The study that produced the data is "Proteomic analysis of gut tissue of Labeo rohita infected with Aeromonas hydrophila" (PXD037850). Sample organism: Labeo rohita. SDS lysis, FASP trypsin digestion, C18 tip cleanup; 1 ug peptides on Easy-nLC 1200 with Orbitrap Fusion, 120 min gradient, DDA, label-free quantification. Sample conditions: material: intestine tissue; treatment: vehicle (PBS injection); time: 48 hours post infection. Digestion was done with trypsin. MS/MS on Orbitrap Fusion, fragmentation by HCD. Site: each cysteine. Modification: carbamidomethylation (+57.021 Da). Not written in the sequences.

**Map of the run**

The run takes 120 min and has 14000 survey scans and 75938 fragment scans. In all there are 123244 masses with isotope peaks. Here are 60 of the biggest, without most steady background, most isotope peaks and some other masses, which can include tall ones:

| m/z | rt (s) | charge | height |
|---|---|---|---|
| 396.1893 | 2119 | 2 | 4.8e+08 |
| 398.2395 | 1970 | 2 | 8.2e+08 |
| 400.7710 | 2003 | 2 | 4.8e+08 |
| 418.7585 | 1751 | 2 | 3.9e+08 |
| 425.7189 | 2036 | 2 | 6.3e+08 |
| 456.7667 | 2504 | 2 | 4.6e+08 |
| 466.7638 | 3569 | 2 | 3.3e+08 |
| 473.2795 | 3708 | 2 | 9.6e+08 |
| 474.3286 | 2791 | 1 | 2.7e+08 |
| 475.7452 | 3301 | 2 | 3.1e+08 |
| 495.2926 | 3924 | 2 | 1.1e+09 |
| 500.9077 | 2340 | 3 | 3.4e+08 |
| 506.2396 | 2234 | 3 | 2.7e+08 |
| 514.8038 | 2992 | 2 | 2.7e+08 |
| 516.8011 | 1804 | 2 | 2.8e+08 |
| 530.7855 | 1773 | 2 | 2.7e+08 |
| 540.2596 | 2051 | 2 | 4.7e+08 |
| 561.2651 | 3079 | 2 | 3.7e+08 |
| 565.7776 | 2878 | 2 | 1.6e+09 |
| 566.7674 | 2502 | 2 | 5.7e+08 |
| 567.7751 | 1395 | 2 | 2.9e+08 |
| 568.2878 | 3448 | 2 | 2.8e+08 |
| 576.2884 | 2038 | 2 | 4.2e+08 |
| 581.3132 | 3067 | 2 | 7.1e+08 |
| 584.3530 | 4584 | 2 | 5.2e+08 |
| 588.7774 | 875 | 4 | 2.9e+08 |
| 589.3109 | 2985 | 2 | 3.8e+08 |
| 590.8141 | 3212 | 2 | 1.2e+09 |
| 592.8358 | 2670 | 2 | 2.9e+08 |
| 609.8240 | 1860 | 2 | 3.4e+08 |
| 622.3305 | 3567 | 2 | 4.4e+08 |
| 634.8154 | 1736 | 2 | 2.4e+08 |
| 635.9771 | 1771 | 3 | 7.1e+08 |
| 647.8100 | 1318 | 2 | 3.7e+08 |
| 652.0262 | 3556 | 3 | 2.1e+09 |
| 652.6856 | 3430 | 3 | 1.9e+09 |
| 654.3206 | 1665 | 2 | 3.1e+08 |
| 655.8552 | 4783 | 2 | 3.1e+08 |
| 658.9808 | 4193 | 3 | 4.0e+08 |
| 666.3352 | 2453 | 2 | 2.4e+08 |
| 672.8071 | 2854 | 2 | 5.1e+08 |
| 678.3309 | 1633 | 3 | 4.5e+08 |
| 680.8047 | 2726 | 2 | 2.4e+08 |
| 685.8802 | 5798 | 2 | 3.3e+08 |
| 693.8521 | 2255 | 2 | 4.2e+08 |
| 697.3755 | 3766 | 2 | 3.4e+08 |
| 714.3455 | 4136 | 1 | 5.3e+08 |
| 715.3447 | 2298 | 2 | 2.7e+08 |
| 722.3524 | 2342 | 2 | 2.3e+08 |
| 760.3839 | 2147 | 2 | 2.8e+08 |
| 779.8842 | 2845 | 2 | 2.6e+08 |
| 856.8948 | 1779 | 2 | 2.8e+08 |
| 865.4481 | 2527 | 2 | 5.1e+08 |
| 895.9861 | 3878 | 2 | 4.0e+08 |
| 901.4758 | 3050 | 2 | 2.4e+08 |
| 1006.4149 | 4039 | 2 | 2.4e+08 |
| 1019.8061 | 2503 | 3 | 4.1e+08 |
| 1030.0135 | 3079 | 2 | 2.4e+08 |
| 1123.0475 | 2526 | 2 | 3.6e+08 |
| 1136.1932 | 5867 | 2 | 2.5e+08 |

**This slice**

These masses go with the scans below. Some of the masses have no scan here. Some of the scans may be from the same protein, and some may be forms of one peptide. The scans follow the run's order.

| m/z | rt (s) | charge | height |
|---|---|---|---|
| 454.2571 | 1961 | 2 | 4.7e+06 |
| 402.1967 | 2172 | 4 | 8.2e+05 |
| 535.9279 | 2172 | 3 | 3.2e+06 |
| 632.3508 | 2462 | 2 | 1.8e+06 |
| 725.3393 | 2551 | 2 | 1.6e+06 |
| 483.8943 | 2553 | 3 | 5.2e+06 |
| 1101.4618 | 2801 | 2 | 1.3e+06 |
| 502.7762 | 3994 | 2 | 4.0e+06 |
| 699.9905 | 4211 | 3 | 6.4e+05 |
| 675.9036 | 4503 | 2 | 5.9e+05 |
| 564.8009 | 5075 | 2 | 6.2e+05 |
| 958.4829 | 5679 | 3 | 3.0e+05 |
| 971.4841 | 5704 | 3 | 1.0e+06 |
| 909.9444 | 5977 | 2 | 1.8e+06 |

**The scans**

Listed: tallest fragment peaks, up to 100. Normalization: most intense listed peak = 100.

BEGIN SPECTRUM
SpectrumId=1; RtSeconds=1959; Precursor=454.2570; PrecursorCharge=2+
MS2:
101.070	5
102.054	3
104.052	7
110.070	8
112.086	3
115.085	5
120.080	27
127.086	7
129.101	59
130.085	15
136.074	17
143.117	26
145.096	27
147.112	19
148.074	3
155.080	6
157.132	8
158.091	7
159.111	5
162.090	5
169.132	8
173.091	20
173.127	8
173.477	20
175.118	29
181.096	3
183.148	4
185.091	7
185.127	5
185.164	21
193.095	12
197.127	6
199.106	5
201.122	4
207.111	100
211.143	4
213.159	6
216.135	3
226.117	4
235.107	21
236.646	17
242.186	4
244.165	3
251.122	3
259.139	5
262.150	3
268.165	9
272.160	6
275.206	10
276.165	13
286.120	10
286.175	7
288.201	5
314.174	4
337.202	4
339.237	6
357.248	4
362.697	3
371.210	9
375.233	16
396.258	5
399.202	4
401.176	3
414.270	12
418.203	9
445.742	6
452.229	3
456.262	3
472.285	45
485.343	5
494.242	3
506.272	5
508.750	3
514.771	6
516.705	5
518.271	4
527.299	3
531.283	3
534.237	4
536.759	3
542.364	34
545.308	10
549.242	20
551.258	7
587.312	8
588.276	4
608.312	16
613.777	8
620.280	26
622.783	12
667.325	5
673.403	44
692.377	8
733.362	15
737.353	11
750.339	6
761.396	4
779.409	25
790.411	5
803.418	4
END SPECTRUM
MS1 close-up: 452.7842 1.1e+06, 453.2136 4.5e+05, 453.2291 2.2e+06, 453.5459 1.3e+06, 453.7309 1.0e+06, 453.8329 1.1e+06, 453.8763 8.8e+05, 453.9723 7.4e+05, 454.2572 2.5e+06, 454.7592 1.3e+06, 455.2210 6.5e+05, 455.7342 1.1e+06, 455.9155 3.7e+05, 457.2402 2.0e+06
Top candidate: no reliable match

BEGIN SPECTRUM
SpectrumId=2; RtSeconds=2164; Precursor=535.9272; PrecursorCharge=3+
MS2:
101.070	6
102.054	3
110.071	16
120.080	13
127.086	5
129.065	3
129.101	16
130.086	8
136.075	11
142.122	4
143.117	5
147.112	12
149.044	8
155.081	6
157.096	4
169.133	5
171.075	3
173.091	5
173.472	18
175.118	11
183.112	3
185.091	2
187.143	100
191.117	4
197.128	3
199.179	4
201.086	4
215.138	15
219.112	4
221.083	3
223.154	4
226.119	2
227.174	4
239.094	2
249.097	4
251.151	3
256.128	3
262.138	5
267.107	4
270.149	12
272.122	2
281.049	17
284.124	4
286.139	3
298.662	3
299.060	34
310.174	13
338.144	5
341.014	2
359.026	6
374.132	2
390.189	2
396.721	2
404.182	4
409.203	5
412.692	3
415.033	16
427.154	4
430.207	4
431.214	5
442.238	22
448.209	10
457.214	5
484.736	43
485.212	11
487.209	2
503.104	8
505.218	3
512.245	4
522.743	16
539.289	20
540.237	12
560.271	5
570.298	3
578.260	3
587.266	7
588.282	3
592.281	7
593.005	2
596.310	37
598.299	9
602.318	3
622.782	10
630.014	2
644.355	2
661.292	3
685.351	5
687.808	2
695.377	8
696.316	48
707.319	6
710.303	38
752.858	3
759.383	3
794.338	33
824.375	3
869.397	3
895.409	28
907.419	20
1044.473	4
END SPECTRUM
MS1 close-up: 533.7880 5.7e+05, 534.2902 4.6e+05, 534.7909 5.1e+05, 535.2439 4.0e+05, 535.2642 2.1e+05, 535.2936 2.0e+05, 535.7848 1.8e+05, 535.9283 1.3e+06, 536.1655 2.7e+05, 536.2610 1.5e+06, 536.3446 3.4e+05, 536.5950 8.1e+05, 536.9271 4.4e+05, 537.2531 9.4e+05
Top candidate: TIFAEHISDECKR - 0.99
Source protein: Large ribosomal subunit protein uL3 (ROHU_015746, A0A498NNQ6)
Fragment assignments: 175.118: y1, 592.281: y4, 794.338: y6, 907.419: y7, 1044.473: y8, 522.743: y8 2+, 587.266: y9 2+, 622.782: y10 2+, 696.316: y11 2+, 752.858: y12 2+, 215.138: b2, 578.260: y9-H2O 2+, 687.808: y11-NH3 2+, 197.128: b2-H2O, 187.143: a2, 338.144: internal AEH, 485.212: internal FAEH, 102.054: immonium E, 110.071: immonium H, 120.080: immonium F

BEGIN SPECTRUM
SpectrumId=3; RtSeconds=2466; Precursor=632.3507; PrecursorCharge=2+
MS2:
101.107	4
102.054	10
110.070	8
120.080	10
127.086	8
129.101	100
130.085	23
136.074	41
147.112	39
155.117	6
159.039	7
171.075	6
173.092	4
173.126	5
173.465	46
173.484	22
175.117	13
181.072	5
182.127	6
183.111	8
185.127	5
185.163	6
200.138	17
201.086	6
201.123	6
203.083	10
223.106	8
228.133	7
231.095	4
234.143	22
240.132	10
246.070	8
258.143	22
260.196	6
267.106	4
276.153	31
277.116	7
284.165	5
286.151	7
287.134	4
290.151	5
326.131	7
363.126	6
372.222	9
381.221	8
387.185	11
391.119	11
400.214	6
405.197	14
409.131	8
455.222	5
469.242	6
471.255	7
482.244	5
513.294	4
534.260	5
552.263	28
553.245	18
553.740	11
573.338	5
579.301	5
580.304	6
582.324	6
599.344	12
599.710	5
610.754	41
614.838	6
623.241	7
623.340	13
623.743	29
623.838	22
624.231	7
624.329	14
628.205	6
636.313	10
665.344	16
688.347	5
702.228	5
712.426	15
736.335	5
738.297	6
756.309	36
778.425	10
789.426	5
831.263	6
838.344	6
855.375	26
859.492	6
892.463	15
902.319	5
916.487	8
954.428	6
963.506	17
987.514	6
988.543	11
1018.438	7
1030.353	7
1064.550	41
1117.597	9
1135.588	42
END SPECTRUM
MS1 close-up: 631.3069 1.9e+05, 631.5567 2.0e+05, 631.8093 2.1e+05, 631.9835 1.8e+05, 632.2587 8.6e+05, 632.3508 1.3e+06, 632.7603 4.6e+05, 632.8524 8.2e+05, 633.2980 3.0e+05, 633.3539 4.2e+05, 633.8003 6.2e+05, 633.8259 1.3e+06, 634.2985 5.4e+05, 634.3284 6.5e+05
Top candidate: KATANLIFEEK - 0.99
Source protein: Receptor expression-enhancing protein (ROHU_010433, A0A498M3F5)
Fragment assignments: 147.112: y1, 276.153: y2, 405.197: y3, 552.263: y4, 665.344: y5, 778.425: y6, 892.463: y7, 963.506: y8, 1064.550: y9, 1135.588: y10, 200.138: b2, 372.222: b4, 599.344: b6, 712.426: b7, 859.492: b8, 988.543: b9, 1117.597: b10, 129.101: y1-H2O, 130.085: y1-NH3, 258.143: y2-H2O, 387.185: y3-H2O, 534.260: y4-H2O, 182.127: b2-H2O, 183.111: b2-NH3, 469.242: b5-NH3, 582.324: b6-NH3, 101.107: a1, 623.340: prec-H2O 2+, 623.838: prec-NH3 2+, 287.134: internal TAN, 400.214: internal TANL, 102.054: immonium E, 120.080: immonium F

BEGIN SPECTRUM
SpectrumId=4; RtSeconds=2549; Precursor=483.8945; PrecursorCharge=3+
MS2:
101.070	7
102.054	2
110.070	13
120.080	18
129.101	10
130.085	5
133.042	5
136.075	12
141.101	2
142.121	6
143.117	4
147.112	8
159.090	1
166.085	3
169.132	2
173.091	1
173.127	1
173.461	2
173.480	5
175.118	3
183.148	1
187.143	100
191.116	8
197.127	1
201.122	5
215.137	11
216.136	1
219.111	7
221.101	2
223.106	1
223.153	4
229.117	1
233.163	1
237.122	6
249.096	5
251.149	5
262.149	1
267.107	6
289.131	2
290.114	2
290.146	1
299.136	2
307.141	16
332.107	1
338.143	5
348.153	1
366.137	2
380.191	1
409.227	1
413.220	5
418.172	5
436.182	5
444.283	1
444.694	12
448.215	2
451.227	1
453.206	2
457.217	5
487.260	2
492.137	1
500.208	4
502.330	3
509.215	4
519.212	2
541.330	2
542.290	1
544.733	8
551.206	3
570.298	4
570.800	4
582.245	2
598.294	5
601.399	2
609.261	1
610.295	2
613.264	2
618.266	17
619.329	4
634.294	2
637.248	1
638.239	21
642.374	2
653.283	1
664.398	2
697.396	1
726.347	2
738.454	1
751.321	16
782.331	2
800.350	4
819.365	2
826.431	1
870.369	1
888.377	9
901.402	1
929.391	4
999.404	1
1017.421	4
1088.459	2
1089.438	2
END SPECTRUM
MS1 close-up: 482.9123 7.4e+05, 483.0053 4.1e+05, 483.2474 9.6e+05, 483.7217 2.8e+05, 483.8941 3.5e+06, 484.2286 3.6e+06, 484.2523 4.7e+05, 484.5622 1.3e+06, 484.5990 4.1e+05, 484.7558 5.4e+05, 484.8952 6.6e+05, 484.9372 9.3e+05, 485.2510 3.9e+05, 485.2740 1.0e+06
Against scan 2, this peptide measures about 156.10 Da lighter. Shared peaks include that scan's b2. Shifted by that mass, divided by the ion's charge: that scan's y4 to 436.182 (y3 here), y6 to 638.239 (y5 here), y7 to 751.321 (y6 here), y8 to 888.377 (y7 here), y8 2+ to 444.694 (y7 2+ here).
Top candidate: TIFAEHISDECK - 0.99
Source protein: Large ribosomal subunit protein uL3 (ROHU_015746, A0A498NNQ6)
Fragment assignments: 147.112: y1, 307.141: y2, 436.182: y3, 551.206: y4, 638.239: y5, 751.321: y6, 888.377: y7, 444.694: y7 2+, 1017.421: y8, 509.215: y8 2+, 1088.459: y9, 544.733: y9 2+, 618.266: y10 2+, 215.137: b2, 129.101: y1-H2O, 130.085: y1-NH3, 289.131: y2-H2O, 290.114: y2-NH3, 418.172: y3-H2O, 870.369: y7-H2O, 999.404: y8-H2O, 500.208: y8-H2O 2+, 609.261: y10-H2O 2+, 197.127: b2-H2O, 187.143: a2, 173.127: internal IS-CO, 191.116: internal FA-CO, 201.122: internal IS, 219.111: internal FA, 223.153: internal HI-CO, 249.096: internal EH-H2O, 251.149: internal HI, 267.107: internal EH, 332.107: internal SDE, 338.143: internal AEH, 348.153: internal FAE, 380.191: internal EHI, 451.227: internal AEHI, 453.206: internal HISD, 492.137: internal SDEC, 102.054: immonium E, 110.070: immonium H, 120.080: immonium F, 133.042: immonium C(cam)

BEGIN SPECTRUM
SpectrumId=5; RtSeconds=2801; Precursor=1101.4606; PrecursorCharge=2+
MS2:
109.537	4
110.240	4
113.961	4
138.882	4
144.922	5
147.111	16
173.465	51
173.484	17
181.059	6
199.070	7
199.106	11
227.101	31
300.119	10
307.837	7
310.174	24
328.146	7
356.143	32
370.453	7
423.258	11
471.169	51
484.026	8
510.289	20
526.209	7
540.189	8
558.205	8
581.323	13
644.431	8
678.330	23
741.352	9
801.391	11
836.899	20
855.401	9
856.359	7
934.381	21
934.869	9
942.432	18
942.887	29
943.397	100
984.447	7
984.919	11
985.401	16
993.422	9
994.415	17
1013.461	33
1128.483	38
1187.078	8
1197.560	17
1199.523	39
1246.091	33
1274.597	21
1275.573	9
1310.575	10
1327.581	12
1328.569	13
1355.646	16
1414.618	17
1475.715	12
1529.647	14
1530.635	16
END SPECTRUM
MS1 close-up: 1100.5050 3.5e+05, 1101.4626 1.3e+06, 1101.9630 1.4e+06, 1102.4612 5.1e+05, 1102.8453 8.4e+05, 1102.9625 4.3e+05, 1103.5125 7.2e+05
Top candidate: ESTPEEDSQADASNCASLYK - 0.99
Source protein: Major facilitator superfamily domain-containing 8 isoform X1 (ROHU_033184, A0A498LBK3)
Fragment assignments: 147.111: y1, 310.174: y2, 423.258: y3, 510.289: y4, 581.323: y5, 741.352: y6, 855.401: y7, 942.432: y8, 1013.461: y9, 1128.483: y10, 1199.523: y11, 1327.581: y12, 1414.618: y13, 1529.647: y14, 942.887: y17 2+, 993.422: y18 2+, 1310.575: y12-NH3, 934.381: y17-NH3 2+, 199.070: b2-H2O, 300.119: b3-H2O, 526.209: b5-H2O, 328.146: internal TPE, 356.143: internal PEE, 471.169: internal PEED

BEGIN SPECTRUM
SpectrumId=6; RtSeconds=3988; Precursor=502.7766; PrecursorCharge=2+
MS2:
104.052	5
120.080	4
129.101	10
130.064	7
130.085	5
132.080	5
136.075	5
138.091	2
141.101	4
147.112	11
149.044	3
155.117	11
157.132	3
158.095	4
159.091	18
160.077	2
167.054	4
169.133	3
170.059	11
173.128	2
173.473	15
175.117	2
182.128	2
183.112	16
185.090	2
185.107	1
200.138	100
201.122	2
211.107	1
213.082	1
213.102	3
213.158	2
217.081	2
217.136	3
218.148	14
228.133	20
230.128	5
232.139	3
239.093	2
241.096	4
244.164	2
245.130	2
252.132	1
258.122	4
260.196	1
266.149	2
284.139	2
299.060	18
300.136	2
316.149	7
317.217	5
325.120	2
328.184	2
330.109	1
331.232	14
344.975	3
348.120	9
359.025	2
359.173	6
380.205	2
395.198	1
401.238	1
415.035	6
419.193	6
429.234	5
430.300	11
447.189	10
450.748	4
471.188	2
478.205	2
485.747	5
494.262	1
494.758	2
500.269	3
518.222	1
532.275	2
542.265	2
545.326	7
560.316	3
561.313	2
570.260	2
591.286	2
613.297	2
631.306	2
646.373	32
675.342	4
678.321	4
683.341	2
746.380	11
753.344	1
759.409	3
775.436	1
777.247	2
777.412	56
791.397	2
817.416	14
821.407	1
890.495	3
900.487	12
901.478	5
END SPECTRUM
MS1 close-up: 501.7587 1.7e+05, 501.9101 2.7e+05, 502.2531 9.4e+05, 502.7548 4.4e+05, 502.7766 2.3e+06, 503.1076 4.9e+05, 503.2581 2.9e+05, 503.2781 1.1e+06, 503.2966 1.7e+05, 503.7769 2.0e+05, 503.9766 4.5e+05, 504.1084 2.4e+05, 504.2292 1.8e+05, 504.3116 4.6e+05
Top candidate: NLMTDVLAK - 0.99
Source protein: Receptor expression-enhancing protein (ROHU_010433, A0A498M3F5)
Fragment assignments: 147.112: y1, 218.148: y2, 331.232: y3, 430.300: y4, 545.326: y5, 646.373: y6, 777.412: y7, 890.495: y8, 228.133: b2, 359.173: b3, 129.101: y1-H2O, 130.085: y1-NH3, 201.122: y2-NH3, 759.409: y7-H2O, 380.205: y7-H2O 2+, 211.107: b2-NH3, 200.138: a2, 494.262: prec-NH3 2+, 213.158: internal VL, 217.081: internal TD, 217.136: internal LM-CO, 245.130: internal LM, 316.149: internal TDV, 328.184: internal DVL, 330.109: internal MTD-H2O, 348.120: internal MTD, 429.234: internal TDVL, 447.189: internal MTDV, 104.052: immonium M
Further peaks fit a co-eluting peptide: WAADGWGLK, 2+, precursor 502.25. Ions: 258.122: b2, 260.196: y2, 317.217: y3, 560.316: y5, 675.342: y6, 746.380: y7, 817.416: y8

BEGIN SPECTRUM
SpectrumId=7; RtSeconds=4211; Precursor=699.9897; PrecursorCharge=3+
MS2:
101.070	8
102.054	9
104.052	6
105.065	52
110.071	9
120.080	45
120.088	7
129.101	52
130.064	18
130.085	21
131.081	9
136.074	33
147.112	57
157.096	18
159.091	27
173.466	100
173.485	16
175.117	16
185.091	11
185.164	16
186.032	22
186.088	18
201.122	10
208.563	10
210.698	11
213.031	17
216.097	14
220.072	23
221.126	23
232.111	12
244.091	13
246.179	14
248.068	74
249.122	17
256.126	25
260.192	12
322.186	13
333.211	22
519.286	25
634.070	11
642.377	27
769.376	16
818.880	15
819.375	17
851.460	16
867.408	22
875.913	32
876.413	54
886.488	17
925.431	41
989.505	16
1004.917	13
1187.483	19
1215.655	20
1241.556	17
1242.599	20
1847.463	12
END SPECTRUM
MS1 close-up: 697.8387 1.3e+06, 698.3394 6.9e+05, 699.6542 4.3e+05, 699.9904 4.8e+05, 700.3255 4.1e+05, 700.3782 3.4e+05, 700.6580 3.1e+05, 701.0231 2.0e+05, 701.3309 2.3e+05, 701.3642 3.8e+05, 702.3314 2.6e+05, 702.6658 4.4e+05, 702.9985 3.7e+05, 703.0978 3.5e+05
Top candidate: SCVNTFFDHQDQVWSVK as its M+1 isotope - 0.99
Source protein: Superkiller complex protein 8 (ROHU_033518, A0A498LAT7)
Fragment assignments: 147.112: y1, 246.179: y2, 333.211: y3, 519.286: y4, 989.505: y8, 1241.556: y10, 818.880: y13 2+, 875.913: y14 2+, 925.431: y15 2+, 248.068: b2, 129.101: y1-H2O, 130.085: y1-NH3, 867.408: y14-NH3 2+, 220.072: a2, 101.070: immonium Q, 110.071: immonium H, 120.080: immonium F, 159.091: immonium W, 819.375: y13 2+ M+1, 876.413: y14 2+ M+1

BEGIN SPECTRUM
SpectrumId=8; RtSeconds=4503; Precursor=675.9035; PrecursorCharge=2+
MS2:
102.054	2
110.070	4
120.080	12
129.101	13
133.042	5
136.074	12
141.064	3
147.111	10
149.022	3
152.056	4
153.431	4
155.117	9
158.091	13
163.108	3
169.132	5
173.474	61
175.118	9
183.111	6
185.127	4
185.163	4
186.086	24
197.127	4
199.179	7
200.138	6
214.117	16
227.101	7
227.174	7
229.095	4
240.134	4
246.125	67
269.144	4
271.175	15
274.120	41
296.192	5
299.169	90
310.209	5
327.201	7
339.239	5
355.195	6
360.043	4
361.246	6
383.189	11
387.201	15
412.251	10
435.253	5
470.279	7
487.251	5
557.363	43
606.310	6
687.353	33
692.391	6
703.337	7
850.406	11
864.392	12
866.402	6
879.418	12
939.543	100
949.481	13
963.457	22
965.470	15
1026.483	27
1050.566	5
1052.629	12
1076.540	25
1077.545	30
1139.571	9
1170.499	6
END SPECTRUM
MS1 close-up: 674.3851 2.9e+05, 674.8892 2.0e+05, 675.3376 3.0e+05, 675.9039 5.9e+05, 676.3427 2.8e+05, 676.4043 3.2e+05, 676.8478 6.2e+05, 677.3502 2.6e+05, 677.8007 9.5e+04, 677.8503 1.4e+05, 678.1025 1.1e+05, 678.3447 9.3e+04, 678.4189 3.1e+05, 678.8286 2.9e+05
Top candidate: NALLPEGVPVLTK - 0.99
Source protein: Microsomal triglyceride transfer protein (H4Q32_005485, A0ABQ8N0S7)
Fragment assignments: 147.111: y1, 361.246: y3, 557.363: y5, 939.543: y9, 470.279: y9 2+, 1052.629: y10, 186.086: b2, 299.169: b3, 412.251: b4, 129.101: y1-H2O, 158.091: a2, 271.175: a3, 310.209: internal PVL, 383.189: internal PEGV, 102.054: immonium E

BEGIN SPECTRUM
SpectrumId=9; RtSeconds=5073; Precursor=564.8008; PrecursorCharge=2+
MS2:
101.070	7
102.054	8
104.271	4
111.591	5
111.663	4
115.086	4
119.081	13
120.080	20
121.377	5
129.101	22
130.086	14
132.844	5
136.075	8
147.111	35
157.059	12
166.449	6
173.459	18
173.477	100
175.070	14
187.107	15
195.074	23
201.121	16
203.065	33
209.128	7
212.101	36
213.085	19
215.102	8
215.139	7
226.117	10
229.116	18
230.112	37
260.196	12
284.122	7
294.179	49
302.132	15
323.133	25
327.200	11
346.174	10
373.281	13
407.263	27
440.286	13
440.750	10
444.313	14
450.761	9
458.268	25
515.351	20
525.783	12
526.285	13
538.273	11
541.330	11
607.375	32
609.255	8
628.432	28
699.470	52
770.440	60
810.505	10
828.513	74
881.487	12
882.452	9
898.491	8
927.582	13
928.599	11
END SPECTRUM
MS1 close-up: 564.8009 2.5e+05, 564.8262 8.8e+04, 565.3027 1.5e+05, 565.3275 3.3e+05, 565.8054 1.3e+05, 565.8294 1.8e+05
Top candidate: [Acetyl]-STQYSILFK - 0.99
Source protein: Superkiller complex protein 8 (ROHU_033518, A0A498LAT7)
Fragment assignments: 147.111: y1, 294.179: y2, 407.263: y3, 607.375: y5, 770.440: y6, 898.491: y7, 609.255: b5, 129.101: y1-H2O, 130.086: y1-NH3, 440.750: y7-H2O 2+, 213.085: b2-H2O, 102.054: a1, 101.070: immonium Q, 120.080: immonium F, 136.075: immonium Y
Further peaks fit a co-eluting peptide: SDVEALAALLK, 2+, precursor 565.33. Ions: 203.065: b2, 260.196: y2, 302.132: b3, 373.281: y3, 444.313: y4, 515.351: y5, 628.432: y6, 699.470: y7, 828.513: y8, 927.582: y9

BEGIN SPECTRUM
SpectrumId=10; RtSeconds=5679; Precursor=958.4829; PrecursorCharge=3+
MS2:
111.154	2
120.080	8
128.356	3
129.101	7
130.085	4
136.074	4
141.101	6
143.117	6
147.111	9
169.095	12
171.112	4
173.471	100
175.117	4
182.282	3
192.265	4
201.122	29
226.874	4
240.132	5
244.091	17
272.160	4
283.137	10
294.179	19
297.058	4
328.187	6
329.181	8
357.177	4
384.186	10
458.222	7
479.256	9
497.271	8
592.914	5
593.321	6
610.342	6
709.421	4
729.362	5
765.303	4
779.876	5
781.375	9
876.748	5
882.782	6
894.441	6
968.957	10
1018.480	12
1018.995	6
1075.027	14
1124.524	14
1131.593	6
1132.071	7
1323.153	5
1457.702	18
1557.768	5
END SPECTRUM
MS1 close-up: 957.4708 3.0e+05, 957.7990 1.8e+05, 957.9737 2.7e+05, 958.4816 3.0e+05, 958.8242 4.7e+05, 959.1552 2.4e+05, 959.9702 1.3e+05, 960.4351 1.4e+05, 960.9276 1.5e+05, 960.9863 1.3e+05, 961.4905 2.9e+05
Top candidate: DIPANTLLVDLQNNDITEIKEDDFK - 0.90
Source protein: Asporin (ROHU_013004, A0A498LAH9)
Fragment assignments: 147.111: y1, 294.179: y2, 781.375: y6, 894.441: y7, 1124.524: y9, 968.957: y16 2+, 1018.480: y17 2+, 1075.027: y18 2+, 1131.593: y19 2+, 1323.153: y23 2+, 129.101: y1-H2O, 130.085: y1-NH3, 201.122: a2, 283.137: internal PAN, 329.181: internal NTL, 384.186: internal PANT, 497.271: internal PANTL, 120.080: immonium F

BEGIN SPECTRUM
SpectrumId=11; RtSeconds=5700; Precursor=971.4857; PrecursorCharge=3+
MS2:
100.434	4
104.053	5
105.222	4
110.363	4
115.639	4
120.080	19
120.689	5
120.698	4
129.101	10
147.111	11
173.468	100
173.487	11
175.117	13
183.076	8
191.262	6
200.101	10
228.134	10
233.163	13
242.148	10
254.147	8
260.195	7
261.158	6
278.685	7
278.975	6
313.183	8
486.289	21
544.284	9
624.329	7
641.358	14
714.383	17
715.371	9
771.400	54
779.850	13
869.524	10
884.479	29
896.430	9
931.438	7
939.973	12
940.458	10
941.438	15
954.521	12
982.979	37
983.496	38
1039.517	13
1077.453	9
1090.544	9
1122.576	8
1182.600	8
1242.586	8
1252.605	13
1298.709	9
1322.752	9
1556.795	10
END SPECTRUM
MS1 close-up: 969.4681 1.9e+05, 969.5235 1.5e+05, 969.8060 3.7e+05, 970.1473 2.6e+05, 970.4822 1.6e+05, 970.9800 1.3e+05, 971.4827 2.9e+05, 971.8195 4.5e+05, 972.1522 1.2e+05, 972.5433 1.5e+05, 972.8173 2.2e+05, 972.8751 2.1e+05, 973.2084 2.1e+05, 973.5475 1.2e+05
Top candidate: AQITNINEGEETQEMLQVLGPMPELK - 0.90
Source protein: Major facilitator superfamily domain-containing 8 isoform X1 (ROHU_033184, A0A498LBK3)
Fragment assignments: 147.111: y1, 260.195: y2, 486.289: y4, 714.383: y6, 771.400: y7, 884.479: y8, 200.101: b2, 313.183: b3, 641.358: b6, 129.101: y1-H2O, 183.076: b2-NH3, 624.329: b6-NH3, 104.053: immonium M

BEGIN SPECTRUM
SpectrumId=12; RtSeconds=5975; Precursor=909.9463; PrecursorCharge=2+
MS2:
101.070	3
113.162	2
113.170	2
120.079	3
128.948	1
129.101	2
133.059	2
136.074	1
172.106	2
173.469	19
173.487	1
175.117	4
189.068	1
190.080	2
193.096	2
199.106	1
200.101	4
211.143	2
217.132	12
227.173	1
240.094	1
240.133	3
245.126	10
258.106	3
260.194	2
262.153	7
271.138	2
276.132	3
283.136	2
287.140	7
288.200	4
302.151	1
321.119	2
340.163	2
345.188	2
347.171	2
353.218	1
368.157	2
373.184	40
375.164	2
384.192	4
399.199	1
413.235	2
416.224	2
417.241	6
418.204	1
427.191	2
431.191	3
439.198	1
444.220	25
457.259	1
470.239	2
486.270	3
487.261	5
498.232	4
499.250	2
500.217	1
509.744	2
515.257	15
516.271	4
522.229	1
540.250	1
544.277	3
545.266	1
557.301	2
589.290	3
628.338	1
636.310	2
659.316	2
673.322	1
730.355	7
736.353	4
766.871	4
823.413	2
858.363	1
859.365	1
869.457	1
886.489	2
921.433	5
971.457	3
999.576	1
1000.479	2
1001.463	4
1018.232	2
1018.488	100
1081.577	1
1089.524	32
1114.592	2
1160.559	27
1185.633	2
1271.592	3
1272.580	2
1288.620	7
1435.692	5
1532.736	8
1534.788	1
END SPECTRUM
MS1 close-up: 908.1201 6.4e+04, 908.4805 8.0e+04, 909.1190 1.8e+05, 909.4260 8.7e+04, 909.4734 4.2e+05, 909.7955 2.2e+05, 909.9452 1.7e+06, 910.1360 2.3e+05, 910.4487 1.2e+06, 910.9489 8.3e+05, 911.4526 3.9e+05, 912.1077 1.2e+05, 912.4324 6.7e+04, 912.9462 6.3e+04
Top candidate: [Acetyl]-MLPFQAAPGQFGDEIR - 0.99
Source protein: Major facilitator superfamily domain-containing 8 isoform X1 (ROHU_033184, A0A498LBK3)
Fragment assignments: 175.117: y1, 288.200: y2, 417.241: y3, 589.290: y5, 736.353: y6, 921.433: y8, 1018.488: y9, 509.744: y9 2+, 1089.524: y10, 545.266: y10 2+, 1160.559: y11, 1288.620: y12, 1435.692: y13, 1532.736: y14, 766.871: y14 2+, 823.413: y15 2+, 287.140: b2, 384.192: b3, 659.316: b5, 730.355: b6, 1000.479: y9-H2O, 1001.463: y9-NH3, 1271.592: y12-NH3, 172.106: internal QA-CO, 200.101: internal QA, 211.143: internal LP, 217.132: internal PF-CO, 240.133: internal AAP, 245.126: internal PF, 271.138: internal QAA, 276.132: internal FQ, 283.136: internal PGQ, 347.171: internal FQA, 373.184: internal PFQ, 418.204: internal FQAA, 444.220: internal PFQA, 486.270: internal LPFQ, 515.257: internal PFQAA, 101.070: immonium Q, 120.079: immonium F

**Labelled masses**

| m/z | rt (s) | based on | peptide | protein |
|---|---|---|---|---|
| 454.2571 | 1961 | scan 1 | unlabelled | - |
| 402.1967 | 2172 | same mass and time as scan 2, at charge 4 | TIFAEHISDECKR | Large ribosomal subunit protein uL3 (A0A498NNQ6) |
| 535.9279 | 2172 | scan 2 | TIFAEHISDECKR | Large ribosomal subunit protein uL3 (A0A498NNQ6) |
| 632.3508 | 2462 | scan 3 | KATANLIFEEK | Receptor expression-enhancing protein (A0A498M3F5) |
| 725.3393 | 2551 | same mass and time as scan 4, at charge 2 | TIFAEHISDECK | Large ribosomal subunit protein uL3 (A0A498NNQ6) |
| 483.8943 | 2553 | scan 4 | TIFAEHISDECK | Large ribosomal subunit protein uL3 (A0A498NNQ6) |
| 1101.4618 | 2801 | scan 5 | ESTPEEDSQADASNCASLYK | Major facilitator superfamily domain-containing 8 isoform X1 (A0A498LBK3) |
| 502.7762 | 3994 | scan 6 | NLMTDVLAK | Receptor expression-enhancing protein (A0A498M3F5) |
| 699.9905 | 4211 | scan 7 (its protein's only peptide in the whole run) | SCVNTFFDHQDQVWSVK as its M+1 isotope | Superkiller complex protein 8 (A0A498LAT7) (rests on one peptide) |
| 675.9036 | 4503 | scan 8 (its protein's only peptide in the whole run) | NALLPEGVPVLTK | Microsomal triglyceride transfer protein (A0ABQ8N0S7) (rests on one peptide) |
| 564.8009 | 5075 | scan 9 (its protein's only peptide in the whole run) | [Acetyl]-STQYSILFK | Superkiller complex protein 8 (A0A498LAT7) (rests on one peptide) |
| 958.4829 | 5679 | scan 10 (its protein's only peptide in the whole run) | DIPANTLLVDLQNNDITEIKEDDFK | Asporin (A0A498LAH9) (rests on one peptide) |
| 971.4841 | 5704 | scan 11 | AQITNINEGEETQEMLQVLGPMPELK | Major facilitator superfamily domain-containing 8 isoform X1 (A0A498LBK3) |
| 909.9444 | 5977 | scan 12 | [Acetyl]-MLPFQAAPGQFGDEIR | Major facilitator superfamily domain-containing 8 isoform X1 (A0A498LBK3) |

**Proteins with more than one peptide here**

- Scans 2 and 4: 2 peptides of Large ribosomal subunit protein uL3 (ROHU_015746, A0A498NNQ6). These scans cover residues 104-116 of its 403 residues.
- Scans 3 and 6: 2 peptides of Receptor expression-enhancing protein (ROHU_010433, A0A498M3F5). These scans cover residues 17-25 and 176-186 of its 189 residues.
- Scans 5, 11 and 12: 3 peptides of Major facilitator superfamily domain-containing 8 isoform X1 (ROHU_033184, A0A498LBK3). These scans cover residues 1-16 and 130-175 of its 1061 residues.
- Scans 7 and 9: 2 peptides of Superkiller complex protein 8 (ROHU_033518, A0A498LAT7). These scans cover residues 2-10 and 265-281 of its 305 residues.